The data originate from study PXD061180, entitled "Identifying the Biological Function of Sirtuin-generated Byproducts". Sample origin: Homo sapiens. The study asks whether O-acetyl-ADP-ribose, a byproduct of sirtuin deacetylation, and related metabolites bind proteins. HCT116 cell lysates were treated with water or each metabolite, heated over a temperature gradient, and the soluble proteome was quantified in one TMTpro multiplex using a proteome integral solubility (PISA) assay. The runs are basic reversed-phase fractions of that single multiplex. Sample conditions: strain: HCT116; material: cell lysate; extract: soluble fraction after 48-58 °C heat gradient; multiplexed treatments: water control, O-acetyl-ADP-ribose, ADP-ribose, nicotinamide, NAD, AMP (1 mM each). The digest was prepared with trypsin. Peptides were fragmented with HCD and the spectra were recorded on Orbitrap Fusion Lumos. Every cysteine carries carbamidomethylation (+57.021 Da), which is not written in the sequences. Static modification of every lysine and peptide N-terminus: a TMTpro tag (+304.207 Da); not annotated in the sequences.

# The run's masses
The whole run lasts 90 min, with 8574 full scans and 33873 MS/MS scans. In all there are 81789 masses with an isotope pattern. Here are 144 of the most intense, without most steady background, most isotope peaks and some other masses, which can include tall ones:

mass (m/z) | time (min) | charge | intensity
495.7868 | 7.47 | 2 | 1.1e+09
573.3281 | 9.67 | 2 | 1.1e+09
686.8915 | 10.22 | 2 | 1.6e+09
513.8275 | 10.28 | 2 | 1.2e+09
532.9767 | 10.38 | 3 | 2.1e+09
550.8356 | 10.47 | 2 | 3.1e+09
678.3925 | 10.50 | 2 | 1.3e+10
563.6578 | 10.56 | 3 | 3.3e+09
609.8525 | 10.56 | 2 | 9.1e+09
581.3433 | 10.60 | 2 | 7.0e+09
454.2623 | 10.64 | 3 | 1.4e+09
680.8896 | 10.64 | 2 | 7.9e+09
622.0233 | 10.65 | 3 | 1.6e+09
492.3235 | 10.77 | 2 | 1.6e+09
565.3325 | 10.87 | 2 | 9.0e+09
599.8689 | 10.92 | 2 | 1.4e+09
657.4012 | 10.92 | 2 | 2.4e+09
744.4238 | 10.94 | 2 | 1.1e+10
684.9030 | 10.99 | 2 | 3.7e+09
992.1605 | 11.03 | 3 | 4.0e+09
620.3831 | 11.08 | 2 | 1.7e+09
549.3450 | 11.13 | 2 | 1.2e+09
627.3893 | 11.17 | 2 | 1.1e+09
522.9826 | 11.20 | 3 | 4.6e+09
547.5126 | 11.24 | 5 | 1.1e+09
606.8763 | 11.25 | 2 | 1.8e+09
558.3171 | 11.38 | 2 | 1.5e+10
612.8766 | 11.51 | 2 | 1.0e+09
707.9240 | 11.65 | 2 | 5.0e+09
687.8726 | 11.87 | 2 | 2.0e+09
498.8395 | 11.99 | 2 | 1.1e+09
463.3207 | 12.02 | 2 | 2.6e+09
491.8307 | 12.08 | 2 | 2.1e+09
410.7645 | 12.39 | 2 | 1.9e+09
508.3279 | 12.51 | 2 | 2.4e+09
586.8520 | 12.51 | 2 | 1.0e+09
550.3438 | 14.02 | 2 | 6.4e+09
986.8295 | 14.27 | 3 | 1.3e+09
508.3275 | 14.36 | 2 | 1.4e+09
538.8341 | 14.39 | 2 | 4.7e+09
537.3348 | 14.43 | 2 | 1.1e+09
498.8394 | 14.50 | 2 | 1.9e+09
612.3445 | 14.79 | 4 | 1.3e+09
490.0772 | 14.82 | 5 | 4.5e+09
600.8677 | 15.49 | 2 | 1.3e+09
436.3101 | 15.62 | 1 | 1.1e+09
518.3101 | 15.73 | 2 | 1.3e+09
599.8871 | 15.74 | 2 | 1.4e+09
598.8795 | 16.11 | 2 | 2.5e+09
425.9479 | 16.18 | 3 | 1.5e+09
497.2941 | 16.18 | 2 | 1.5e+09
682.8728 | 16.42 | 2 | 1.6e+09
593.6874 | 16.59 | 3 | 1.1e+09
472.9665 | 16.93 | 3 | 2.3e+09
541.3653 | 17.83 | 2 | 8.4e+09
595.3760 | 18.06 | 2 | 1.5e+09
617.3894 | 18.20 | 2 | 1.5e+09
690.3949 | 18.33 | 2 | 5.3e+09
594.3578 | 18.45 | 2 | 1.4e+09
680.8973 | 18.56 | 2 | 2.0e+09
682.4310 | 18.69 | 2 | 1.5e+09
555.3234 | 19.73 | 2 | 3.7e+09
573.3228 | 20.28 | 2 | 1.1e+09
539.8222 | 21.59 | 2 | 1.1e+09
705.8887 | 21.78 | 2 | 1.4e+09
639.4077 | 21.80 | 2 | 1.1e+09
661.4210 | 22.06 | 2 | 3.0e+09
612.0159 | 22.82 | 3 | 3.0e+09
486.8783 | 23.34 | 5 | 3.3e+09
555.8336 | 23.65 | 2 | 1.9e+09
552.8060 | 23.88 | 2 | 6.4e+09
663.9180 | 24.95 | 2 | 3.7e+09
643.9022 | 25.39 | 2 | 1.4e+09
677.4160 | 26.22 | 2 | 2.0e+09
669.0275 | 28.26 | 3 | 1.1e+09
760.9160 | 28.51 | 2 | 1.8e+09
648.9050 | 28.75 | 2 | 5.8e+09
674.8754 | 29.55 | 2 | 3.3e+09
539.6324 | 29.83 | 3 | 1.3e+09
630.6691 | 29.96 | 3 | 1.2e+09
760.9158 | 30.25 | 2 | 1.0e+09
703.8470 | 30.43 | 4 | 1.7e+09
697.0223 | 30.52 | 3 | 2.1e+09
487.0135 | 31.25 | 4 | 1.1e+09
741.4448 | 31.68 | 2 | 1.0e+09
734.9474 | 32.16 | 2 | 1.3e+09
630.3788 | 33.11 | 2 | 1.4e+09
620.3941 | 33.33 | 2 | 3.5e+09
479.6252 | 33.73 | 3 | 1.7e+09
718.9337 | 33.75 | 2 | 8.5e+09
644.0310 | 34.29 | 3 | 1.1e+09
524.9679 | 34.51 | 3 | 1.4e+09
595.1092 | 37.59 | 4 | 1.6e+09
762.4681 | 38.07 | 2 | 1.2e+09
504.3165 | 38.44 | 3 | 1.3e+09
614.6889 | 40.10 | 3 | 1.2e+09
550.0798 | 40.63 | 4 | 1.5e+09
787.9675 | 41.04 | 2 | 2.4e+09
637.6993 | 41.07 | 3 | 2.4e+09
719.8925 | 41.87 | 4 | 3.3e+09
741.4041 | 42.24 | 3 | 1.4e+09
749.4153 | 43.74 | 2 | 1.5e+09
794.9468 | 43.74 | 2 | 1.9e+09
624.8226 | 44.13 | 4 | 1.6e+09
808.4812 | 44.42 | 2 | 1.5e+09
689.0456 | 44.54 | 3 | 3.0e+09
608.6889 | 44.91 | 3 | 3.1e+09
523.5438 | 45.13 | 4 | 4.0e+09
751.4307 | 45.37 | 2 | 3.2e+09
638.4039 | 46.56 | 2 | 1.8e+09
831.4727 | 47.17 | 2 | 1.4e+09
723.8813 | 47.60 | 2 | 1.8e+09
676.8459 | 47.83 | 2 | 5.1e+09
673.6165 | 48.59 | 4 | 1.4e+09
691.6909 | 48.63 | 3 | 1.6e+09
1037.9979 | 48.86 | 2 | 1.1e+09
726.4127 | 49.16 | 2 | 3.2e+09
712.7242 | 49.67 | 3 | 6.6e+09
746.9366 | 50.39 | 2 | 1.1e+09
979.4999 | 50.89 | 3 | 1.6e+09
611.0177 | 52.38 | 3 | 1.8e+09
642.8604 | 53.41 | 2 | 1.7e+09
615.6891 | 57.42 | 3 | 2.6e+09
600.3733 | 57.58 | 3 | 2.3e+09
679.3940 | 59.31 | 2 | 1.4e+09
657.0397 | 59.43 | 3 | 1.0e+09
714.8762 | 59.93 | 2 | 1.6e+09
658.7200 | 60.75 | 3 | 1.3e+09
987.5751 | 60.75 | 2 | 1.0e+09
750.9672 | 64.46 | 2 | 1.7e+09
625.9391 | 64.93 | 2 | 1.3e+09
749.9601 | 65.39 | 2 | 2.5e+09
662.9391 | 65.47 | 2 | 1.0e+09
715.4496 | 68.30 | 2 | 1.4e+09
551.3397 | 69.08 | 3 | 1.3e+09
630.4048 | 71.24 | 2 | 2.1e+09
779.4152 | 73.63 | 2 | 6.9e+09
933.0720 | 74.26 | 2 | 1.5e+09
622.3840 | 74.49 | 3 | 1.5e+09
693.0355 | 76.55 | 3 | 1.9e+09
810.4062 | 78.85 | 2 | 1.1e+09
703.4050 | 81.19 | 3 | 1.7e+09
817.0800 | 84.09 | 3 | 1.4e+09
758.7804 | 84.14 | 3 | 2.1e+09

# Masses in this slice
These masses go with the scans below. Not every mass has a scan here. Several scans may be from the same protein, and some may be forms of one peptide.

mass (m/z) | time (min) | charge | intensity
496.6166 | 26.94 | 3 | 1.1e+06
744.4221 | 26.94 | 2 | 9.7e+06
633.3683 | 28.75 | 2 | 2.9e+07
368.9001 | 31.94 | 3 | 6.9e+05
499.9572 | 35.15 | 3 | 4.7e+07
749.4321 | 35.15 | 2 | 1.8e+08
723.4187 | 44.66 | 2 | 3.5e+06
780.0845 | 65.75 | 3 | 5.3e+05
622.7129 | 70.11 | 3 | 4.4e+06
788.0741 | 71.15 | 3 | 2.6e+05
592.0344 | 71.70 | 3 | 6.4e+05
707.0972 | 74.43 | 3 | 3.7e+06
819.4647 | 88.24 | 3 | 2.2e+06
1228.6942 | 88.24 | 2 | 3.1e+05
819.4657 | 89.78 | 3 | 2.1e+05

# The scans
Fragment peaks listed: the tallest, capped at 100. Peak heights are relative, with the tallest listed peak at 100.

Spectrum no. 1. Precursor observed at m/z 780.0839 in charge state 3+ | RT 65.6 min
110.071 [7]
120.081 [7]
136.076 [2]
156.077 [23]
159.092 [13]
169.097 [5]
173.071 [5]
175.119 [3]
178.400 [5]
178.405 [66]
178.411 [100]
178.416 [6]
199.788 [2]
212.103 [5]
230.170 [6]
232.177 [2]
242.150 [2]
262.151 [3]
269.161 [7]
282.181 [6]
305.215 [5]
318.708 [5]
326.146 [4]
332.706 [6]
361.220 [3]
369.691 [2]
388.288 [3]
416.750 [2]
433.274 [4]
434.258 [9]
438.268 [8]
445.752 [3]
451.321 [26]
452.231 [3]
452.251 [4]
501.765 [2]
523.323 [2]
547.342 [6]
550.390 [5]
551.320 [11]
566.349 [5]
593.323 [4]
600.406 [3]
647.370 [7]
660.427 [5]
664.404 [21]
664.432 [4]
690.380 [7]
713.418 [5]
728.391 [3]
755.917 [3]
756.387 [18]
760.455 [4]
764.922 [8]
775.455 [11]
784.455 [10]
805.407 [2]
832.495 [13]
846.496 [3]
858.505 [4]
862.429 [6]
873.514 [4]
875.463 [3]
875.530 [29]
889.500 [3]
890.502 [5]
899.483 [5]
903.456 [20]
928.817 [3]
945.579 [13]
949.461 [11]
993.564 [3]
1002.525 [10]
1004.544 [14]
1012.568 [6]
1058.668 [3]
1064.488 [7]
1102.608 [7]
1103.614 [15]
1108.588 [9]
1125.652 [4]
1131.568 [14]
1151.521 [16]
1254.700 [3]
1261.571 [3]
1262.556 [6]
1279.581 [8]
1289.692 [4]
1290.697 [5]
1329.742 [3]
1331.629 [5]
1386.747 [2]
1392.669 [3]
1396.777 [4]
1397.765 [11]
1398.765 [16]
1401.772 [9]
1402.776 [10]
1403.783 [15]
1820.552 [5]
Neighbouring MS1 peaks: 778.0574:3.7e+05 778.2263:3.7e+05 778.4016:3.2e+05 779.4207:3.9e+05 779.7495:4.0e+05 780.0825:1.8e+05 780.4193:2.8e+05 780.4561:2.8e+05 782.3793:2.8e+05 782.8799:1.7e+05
Call: M(+15.99)VIPALIQSDSGDSIEVSR isolated at M+1
Conf.: 99%
Source protein: HEAT repeat-containing protein 1 (HEATR1, Q9H583)
Marked peaks: 175.119: y1; 262.151: y2; 305.215: cleaved tag; 361.220: y3; 452.251: b1; 523.323: a2; 551.320: b2; 600.406: b3-CH4SO; 664.404: b3; 690.380: y6; 805.407: y7; 832.495: b5; 862.429: y8; 945.579: b6; 949.461: y9; 1058.668: b7; 1064.488: y10; 1151.521: y11; 1261.571: y12-H2O; 1262.556: y12-NH3; 1279.581: y12; 1392.669: y13

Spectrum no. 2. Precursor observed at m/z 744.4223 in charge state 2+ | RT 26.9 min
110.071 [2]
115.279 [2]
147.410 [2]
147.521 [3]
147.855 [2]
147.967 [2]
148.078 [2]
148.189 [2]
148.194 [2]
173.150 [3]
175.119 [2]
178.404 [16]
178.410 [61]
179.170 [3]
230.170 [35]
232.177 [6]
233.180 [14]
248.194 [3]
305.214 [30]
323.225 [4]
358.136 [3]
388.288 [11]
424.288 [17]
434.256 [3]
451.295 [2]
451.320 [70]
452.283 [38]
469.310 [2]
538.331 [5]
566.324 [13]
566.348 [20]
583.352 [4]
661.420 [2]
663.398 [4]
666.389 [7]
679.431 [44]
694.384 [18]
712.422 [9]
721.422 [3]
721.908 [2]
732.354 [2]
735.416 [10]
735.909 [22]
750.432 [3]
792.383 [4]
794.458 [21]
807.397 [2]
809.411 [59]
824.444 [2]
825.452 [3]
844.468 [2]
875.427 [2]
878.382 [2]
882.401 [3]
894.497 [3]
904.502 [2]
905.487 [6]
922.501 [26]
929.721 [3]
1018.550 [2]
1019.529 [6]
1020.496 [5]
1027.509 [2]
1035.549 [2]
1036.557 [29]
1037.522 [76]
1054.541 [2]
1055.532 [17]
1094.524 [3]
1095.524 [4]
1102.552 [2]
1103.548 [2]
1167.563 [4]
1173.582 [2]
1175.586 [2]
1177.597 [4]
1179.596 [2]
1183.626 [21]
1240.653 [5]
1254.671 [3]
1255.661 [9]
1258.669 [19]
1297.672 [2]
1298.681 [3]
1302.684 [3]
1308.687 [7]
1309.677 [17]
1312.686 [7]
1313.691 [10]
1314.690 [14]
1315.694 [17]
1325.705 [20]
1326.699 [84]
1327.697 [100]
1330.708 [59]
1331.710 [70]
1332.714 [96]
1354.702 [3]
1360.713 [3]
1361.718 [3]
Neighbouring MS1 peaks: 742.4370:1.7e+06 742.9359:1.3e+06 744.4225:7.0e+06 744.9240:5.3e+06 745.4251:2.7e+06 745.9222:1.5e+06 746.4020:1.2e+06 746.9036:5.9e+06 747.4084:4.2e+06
Call: FNQDLDK
Conf.: 99%
Source protein: Lipase member H (LIPH, Q8WWY8)
Marked peaks: 305.214: cleaved tag; 358.136: int(NQD); 424.288: a1; 451.320: y1; 452.283: b1; 538.331: a2; 566.324: b2; 566.348: y2; 661.420: y3-H2O; 666.389: a3; 679.431: y3; 694.384: b3; 735.416: precursor-H2O++; 735.909: precursor-NH3++; 792.383: b4-NH3; 794.458: y4; 809.411: b4; 894.497: a5; 922.501: b5; 1018.550: y6-H2O; 1020.496: b6-NH3; 1036.557: y6; 1037.522: b6

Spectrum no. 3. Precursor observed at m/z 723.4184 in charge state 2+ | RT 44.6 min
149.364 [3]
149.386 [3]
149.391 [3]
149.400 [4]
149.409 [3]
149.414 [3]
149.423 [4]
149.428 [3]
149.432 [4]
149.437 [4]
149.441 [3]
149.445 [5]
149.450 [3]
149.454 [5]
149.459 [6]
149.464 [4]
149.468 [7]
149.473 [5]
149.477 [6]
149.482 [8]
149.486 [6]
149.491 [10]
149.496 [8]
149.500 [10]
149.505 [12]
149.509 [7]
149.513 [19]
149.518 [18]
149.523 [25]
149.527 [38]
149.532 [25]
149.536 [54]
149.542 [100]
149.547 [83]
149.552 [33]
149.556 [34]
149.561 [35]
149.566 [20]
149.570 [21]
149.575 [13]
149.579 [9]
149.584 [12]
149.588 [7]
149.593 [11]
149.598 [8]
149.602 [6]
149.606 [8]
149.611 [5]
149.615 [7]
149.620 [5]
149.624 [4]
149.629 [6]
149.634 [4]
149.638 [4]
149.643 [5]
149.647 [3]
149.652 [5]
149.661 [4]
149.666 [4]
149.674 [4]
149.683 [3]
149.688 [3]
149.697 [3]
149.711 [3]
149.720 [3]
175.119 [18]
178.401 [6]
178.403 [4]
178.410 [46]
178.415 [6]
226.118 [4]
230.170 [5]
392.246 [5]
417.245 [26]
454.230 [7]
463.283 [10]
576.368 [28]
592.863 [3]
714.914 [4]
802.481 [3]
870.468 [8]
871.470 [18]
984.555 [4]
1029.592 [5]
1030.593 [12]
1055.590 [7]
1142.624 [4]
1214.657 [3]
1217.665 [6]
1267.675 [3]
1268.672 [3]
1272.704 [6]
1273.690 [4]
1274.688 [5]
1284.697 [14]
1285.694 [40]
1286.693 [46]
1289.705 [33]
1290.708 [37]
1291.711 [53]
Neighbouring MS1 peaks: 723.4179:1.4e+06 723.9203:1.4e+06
Call: no reliable match

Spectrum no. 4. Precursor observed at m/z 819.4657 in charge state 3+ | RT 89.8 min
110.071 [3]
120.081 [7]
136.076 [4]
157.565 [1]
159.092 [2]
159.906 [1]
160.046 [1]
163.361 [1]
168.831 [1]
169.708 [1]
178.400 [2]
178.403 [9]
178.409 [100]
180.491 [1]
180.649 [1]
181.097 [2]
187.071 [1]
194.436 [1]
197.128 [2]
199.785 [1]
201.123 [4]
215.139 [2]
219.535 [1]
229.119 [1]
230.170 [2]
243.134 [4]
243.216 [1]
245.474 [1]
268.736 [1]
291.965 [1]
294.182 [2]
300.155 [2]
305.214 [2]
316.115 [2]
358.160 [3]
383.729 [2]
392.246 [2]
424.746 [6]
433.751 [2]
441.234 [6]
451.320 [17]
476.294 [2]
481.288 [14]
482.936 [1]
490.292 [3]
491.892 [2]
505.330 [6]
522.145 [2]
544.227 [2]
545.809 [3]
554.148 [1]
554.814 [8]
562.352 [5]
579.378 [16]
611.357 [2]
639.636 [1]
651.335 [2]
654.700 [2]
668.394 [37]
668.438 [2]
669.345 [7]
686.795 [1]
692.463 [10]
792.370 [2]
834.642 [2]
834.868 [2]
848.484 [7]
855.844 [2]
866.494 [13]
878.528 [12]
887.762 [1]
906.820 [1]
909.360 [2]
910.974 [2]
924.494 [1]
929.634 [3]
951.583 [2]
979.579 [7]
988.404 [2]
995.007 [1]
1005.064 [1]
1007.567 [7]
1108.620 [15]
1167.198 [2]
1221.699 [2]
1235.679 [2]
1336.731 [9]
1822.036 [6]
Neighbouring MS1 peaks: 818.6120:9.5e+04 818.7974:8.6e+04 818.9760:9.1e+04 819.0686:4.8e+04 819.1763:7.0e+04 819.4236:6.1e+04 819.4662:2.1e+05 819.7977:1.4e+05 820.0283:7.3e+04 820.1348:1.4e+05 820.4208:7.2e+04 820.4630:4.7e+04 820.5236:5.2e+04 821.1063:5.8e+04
Call: SIYPTLEIDIEGELQK
Conf.: 99%
Source protein: Adenylosuccinate synthetase isozyme 2 (ADSS2, P30520)
Marked peaks: 136.076: immonium Y; 300.155: int(IEG); 305.214: cleaved tag; 316.115: int(EGE); 358.160: int(EID); 392.246: b1; 441.234: int(PTLE); 451.320: y1; 505.330: b2; 562.352: y2-NH3; 579.378: y2; 668.394: b3; 669.345: int(PTLEID); 692.463: y3; 848.484: b5-H2O; 866.494: b5; 878.528: y5; 951.583: a6; 979.579: b6; 1007.567: y6; 1108.620: b7; 1221.699: b8; 1235.679: y8; 1336.731: b9

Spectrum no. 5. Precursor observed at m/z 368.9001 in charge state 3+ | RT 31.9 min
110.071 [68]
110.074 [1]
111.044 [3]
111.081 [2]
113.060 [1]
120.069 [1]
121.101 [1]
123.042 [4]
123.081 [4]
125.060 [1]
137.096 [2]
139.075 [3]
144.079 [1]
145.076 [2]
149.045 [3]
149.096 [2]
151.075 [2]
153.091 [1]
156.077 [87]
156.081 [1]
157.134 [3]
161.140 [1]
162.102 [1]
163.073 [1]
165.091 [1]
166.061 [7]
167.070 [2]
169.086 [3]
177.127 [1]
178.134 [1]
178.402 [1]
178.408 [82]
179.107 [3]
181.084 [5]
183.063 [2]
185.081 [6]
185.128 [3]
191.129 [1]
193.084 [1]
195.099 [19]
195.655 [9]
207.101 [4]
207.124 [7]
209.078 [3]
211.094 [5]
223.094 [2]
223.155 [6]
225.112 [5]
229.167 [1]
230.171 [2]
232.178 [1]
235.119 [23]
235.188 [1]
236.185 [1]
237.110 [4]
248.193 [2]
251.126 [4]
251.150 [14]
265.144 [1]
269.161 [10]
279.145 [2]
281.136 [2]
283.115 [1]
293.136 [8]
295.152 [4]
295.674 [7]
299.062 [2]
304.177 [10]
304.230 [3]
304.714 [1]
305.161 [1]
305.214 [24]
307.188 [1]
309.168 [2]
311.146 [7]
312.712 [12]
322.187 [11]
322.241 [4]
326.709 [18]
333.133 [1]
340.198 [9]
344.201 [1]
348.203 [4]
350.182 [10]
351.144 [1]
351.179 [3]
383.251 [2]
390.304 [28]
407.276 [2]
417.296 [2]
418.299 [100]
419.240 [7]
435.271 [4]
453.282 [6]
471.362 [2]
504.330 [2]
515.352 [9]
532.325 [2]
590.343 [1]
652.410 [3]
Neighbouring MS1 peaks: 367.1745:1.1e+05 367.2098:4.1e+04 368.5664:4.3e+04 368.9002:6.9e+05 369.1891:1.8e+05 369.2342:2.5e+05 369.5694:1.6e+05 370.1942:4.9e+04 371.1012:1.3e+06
Call: IPHLAIH
Conf.: 50%
Close rivals: LPHLALH - 50%
The I/L forms fit the peaks equally well.
Source protein: Aspartyl aminopeptidase (DNPEP, Q9ULA0) (or a close relative)
Marked peaks for the leading candidate: 110.071: immonium H; 156.077: y1; 157.134: int(LA-CO); 185.128: int(LA); 207.124: int(PH-CO); 235.119: int(PH); 251.150: y2-H2O; 269.161: y2; 295.674: y5++; 305.214: cleaved tag; 322.187: y3-H2O; 326.709: b3++; 340.198: y3; 344.201: y6++; 348.203: int(PHL); 383.251: b4++; 390.304: a1; 418.299: b1; 419.240: int(PHLA); 435.271: y4-H2O; 453.282: y4; 515.352: b2; 532.325: int(PHLAI); 590.343: y5; 652.410: b3

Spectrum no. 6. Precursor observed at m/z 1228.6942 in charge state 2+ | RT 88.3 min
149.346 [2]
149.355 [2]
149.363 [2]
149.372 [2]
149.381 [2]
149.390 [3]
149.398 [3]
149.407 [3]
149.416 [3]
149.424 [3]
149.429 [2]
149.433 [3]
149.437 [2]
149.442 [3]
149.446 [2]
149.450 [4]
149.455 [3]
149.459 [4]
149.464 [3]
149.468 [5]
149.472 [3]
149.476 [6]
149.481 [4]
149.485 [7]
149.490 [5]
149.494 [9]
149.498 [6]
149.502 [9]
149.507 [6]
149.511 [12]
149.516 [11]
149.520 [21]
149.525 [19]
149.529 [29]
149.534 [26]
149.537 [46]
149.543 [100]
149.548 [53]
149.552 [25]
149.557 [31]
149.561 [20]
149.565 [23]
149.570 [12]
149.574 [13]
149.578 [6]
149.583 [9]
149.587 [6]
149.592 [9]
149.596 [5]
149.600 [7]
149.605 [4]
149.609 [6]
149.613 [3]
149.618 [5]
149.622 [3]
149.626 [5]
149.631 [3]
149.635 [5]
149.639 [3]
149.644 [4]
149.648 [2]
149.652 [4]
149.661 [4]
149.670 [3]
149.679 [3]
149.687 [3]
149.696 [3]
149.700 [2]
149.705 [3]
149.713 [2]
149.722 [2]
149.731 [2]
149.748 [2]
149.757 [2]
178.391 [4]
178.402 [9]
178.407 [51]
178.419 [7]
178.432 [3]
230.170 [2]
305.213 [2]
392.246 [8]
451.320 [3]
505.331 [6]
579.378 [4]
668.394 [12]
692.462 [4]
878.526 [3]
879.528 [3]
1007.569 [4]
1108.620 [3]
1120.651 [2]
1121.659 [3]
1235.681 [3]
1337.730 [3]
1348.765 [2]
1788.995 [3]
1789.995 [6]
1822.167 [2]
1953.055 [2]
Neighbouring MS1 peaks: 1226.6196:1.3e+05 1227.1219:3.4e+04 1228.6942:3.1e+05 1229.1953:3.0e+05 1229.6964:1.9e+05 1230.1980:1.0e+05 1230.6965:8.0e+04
Same neutral mass as scan 4, at another charge, but 2 min earlier. The peaks in common include that scan's b3, b7, y1, y2, y3, y5, y6 and y8.
Call: SIYPTLEIDIEGELQK
Conf.: 90%
Source protein: Adenylosuccinate synthetase isozyme 2 (ADSS2, P30520)
Marked peaks: 305.213: cleaved tag; 392.246: b1; 451.320: y1; 505.331: b2; 579.378: y2; 668.394: b3; 692.462: y3; 878.526: y5; 879.528: y5 isotope; 1007.569: y6; 1108.620: b7; 1120.651: y7; 1121.659: y7 isotope; 1235.681: y8; 1348.765: y9; 1788.995: y13

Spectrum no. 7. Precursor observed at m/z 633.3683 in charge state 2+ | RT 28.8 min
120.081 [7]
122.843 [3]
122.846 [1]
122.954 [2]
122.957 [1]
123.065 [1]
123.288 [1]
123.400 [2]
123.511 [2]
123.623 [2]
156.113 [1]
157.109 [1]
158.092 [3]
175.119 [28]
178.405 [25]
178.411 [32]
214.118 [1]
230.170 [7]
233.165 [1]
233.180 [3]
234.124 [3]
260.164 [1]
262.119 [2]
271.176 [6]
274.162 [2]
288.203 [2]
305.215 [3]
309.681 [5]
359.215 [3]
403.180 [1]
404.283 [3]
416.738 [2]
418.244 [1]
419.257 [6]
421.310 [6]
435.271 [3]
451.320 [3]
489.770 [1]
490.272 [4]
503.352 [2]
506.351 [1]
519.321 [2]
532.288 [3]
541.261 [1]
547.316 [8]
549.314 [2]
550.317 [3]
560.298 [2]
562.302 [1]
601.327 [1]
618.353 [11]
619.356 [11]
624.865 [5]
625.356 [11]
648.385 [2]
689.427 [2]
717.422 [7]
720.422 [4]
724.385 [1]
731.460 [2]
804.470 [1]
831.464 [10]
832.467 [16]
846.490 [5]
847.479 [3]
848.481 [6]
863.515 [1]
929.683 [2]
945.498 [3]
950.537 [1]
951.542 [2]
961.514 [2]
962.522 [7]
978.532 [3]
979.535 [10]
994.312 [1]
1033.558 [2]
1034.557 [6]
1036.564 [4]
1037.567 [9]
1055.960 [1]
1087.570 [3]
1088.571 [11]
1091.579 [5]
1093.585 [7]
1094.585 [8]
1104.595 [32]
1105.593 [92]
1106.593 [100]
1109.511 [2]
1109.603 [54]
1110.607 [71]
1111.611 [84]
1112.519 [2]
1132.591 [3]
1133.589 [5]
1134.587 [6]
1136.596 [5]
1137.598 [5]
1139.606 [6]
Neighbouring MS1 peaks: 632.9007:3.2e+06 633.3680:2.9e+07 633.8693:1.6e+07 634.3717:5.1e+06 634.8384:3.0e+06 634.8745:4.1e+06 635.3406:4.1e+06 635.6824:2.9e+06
Call: NQAVNFLR
Conf.: 90%
Source protein: Charged multivesicular body protein 1b (CHMP1B, Q7LBR1)
Marked peaks: 120.081: immonium F; 157.109: y1-H2O; 158.092: y1-NH3; 175.119: y1; 271.176: y2-NH3; 288.203: y2; 305.215: cleaved tag; 418.244: y3-NH3; 419.257: b1; 435.271: y3; 519.321: a2; 532.288: y4-NH3; 547.316: b2; 549.314: y4; 601.327: b3-NH3; 618.353: b3; 648.385: y5; 689.427: a4; 717.422: b4; 831.464: b5; 847.479: y7; 950.537: a6; 961.514: b6-NH3; 978.532: b6

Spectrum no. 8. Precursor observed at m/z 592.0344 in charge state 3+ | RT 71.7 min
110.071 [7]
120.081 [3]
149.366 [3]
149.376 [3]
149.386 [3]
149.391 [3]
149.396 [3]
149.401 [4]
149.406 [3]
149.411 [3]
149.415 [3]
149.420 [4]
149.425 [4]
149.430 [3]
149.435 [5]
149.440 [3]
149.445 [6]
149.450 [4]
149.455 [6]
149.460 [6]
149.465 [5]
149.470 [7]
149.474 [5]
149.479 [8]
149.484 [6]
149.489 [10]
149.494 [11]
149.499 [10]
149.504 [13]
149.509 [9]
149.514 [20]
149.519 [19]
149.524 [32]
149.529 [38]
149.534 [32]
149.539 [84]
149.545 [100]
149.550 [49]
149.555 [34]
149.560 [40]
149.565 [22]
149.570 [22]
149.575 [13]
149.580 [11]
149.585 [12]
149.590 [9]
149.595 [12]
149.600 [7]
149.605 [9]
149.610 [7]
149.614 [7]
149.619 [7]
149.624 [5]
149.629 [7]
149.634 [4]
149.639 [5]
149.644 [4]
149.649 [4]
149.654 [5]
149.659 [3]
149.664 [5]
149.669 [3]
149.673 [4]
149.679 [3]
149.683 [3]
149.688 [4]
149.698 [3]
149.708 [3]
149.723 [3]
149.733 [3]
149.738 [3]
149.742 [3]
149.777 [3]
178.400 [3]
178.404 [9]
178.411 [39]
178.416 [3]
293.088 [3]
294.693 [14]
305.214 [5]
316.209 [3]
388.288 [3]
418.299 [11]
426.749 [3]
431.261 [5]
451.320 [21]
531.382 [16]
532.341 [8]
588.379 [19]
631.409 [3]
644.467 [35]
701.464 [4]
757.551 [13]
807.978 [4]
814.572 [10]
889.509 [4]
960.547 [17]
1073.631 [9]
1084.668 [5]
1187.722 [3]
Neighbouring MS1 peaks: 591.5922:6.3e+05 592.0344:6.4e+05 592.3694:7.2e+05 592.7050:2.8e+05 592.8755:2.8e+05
Call: LNVE(-18.01)FALIHK
Conf.: 40%
Close rivals: none of these - 60%
Source protein: Ribose-phosphate pyrophosphokinase 2 (PRPS2, P11908), if the peptide is right
Marked peaks: 110.071: immonium H; 120.081: immonium F; 294.693: y2++; 305.214: cleaved tag; 418.299: b1; 451.320: y1; 532.341: b2; 588.379: y2; 631.409: b3; 701.464: y3; 889.509: b5; 960.547: b6; 1073.631: b7

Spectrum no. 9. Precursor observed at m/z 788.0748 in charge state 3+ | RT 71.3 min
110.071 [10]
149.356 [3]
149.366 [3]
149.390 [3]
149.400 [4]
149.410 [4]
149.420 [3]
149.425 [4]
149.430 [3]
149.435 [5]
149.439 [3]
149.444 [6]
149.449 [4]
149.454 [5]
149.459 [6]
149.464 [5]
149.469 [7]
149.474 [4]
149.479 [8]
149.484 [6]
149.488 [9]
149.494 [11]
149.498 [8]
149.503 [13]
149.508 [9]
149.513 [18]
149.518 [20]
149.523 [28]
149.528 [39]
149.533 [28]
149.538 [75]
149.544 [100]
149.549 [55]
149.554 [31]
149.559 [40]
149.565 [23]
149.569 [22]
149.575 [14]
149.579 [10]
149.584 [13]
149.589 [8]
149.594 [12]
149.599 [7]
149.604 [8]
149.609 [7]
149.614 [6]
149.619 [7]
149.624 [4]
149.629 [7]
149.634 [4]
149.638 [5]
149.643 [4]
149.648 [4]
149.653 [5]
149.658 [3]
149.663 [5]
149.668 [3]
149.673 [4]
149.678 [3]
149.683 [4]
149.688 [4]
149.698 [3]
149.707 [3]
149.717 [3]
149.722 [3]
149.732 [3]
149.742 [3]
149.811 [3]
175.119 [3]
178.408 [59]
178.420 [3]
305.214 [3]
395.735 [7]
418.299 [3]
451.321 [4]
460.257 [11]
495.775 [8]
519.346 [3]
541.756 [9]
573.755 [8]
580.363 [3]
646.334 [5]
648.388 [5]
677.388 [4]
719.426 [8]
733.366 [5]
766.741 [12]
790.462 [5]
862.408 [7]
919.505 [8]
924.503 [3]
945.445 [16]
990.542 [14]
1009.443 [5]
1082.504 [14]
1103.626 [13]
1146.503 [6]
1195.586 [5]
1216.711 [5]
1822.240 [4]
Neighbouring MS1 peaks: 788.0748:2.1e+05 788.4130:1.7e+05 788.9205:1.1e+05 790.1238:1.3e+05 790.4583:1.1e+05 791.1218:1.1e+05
Call: TIEAAEALLHM(+15.99)ESPTCLR
Conf.: 90%
Source protein: ETS-related transcription factor Elf-2 (ELF2, Q15723)
Marked peaks: 110.071: immonium H; 175.119: y1; 305.214: cleaved tag; 519.346: b2; 541.756: y9-CH4SO++; 573.755: y9++; 646.334: y5; 648.388: b3; 677.388: b10++; 719.426: b4; 733.366: y6; 766.741: precursor-CH4SO+++; 790.462: b5; 862.408: y7; 919.505: b6; 945.445: y8-CH4SO; 990.542: b7; 1009.443: y8; 1082.504: y9-CH4SO; 1103.626: b8; 1146.503: y9; 1195.586: y10-CH4SO; 1216.711: b9

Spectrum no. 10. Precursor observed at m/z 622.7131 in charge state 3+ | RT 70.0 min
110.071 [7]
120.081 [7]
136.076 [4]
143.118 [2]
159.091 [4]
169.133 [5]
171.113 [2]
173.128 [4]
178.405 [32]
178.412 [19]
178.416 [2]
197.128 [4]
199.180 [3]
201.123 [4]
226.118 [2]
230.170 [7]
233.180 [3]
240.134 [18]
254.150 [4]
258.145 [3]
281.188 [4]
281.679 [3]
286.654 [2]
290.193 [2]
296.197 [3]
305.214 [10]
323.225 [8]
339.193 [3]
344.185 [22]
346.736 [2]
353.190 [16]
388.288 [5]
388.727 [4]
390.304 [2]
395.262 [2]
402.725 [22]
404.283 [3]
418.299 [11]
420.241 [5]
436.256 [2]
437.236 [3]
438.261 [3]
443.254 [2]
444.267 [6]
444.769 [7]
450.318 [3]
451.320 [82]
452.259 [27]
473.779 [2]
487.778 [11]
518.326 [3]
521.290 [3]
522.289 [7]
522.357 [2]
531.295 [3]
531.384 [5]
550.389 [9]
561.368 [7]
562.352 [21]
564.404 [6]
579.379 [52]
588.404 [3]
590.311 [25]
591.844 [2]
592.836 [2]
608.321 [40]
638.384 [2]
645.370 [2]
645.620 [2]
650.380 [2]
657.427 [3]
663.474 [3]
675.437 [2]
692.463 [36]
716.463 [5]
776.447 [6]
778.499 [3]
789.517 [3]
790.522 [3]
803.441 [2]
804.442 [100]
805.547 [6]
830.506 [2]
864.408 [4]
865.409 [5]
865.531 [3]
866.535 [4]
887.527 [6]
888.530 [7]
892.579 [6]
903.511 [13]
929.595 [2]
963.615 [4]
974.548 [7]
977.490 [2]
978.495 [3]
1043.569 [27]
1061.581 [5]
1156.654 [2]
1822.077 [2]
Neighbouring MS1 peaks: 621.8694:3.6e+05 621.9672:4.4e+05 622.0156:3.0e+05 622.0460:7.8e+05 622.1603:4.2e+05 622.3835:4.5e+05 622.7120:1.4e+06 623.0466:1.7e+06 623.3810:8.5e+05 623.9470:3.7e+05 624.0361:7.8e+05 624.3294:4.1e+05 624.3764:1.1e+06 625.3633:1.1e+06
Call: DTSPVVASLLQK
Conf.: 99%
Source protein: Arrestin domain-containing protein 1 (ARRDC1, Q8N5I2)
Marked peaks: 143.118: int(VA-CO); 169.133: int(PV-CO); 171.113: int(VA); 173.128: int(SL-CO); 197.128: int(PV); 201.123: int(SL); 240.134: int(VAS-H2O); 258.145: int(VAS); 281.679: y2-NH3++; 290.193: y2++; 296.197: int(PVV); 305.214: cleaved tag; 346.736: y3++; 420.241: b1; 451.320: y1; 521.290: b2; 561.368: y2-H2O; 562.352: y2-NH3; 579.379: y2; 590.311: b3-H2O; 608.321: b3; 675.437: y3-NH3; 692.463: y3; 776.447: a5; 804.442: b5; 805.547: y4; 892.579: y5; 903.511: b6; 963.615: y6; 974.548: b7; 1043.569: b8-H2O; 1061.581: b8; 1156.654: b9-H2O

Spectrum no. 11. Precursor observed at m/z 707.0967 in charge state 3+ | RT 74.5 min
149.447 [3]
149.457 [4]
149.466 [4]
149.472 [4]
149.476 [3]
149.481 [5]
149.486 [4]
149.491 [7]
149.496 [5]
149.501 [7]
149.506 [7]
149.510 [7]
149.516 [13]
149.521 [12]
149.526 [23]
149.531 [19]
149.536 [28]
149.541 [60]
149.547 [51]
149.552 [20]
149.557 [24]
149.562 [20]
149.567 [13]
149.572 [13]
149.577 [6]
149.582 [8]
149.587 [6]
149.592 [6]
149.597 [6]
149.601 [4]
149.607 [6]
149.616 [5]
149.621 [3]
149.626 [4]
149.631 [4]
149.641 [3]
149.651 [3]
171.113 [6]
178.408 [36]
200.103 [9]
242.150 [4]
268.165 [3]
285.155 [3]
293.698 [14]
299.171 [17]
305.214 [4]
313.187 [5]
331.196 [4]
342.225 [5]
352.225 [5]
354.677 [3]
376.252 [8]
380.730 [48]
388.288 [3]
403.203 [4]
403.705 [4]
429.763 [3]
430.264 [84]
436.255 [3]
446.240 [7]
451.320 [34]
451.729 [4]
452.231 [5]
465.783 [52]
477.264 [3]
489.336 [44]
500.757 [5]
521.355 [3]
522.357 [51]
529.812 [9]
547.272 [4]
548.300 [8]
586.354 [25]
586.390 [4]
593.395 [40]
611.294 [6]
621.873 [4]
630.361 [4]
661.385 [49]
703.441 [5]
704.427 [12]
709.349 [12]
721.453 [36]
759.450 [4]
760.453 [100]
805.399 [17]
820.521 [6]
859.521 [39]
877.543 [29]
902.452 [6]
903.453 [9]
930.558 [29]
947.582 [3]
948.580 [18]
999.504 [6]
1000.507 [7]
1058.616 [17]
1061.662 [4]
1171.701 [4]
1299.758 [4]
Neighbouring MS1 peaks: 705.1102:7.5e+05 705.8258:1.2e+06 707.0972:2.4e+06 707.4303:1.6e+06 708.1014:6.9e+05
Call: GDALVVAQLAGVQAAK
Conf.: 99%
Source protein: Molybdenum cofactor biosynthesis protein 1 (MOCS1, Q9NZB8)
Marked peaks: 242.150: int(LAG); 285.155: int(GVQ); 299.171: int(VAQ); 305.214: cleaved tag; 313.187: int(AQL); 451.320: y1; 477.264: b2; 522.357: y2; 548.300: b3; 593.395: y3; 661.385: b4; 703.441: y4-H2O; 704.427: y4-NH3; 721.453: y4; 760.453: b5; 820.521: y5; 859.521: b6; 877.543: y6; 930.558: b7; 948.580: y7; 1058.616: b8; 1061.662: y8; 1171.701: b9; 1299.758: b11

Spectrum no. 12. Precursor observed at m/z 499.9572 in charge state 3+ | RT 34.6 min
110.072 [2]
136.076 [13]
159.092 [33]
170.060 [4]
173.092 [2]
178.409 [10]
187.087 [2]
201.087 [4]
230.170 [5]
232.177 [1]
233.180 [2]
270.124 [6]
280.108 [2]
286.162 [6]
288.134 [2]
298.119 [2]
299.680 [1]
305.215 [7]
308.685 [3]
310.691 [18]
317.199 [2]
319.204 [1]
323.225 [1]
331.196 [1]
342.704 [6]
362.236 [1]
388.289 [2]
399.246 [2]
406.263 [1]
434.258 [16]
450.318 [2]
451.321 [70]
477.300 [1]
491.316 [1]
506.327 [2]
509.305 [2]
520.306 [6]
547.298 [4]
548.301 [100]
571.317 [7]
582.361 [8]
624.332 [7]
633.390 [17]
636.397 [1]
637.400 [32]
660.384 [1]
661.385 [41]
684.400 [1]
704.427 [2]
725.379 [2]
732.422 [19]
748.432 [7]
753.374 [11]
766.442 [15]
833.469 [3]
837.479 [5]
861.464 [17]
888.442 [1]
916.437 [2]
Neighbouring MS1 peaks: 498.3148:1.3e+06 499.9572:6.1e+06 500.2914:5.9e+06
Call: ENIAEWK
Conf.: 99%
Source protein: Ribose-phosphate pyrophosphokinase 2 (PRPS2, P11908)
Marked peaks: 159.092: immonium W; 173.092: int(AE-CO); 201.087: int(AE); 305.215: cleaved tag; 310.691: y2-NH3++; 319.204: y2++; 406.263: a1; 434.258: b1; 451.321: y1; 520.306: a2; 548.301: b2; 633.390: a3; 637.400: y2; 661.385: b3; 704.427: a4; 732.422: b4; 748.432: y3-H2O; 766.442: y3; 833.469: a5; 837.479: y4; 861.464: b5

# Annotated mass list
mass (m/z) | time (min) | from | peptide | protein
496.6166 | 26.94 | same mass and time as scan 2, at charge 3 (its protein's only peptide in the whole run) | FNQDLDK | LIPH (rests on one peptide)
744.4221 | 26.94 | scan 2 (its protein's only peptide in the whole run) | FNQDLDK | LIPH (rests on one peptide)
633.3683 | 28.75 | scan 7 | NQAVNFLR | CHMP1B
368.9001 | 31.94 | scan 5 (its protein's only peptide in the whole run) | IPHLAIH (I or L uncertain) | DNPEP (or a close relative) (rests on one peptide)
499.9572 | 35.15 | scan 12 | ENIAEWK | PRPS2
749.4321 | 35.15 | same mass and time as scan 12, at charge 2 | ENIAEWK | PRPS2
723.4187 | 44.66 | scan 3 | unlabelled | -
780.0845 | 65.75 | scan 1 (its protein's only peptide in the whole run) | M(+15.99)VIPALIQSDSGDSIEVSR isolated at M+1 | HEATR1 (rests on one peptide)
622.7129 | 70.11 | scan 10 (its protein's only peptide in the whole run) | DTSPVVASLLQK | ARRDC1 (rests on one peptide)
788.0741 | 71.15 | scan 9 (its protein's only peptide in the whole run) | TIEAAEALLHM(+15.99)ESPTCLR | ELF2 (rests on one peptide)
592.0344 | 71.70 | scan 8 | LNVE(-18.01)FALIHK (only a guess) | PRPS2, if the peptide is right
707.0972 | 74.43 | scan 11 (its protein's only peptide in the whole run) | GDALVVAQLAGVQAAK | MOCS1 (rests on one peptide)
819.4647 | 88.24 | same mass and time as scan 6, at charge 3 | SIYPTLEIDIEGELQK | ADSS2
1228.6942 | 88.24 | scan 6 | SIYPTLEIDIEGELQK | ADSS2
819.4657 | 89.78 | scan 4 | SIYPTLEIDIEGELQK | ADSS2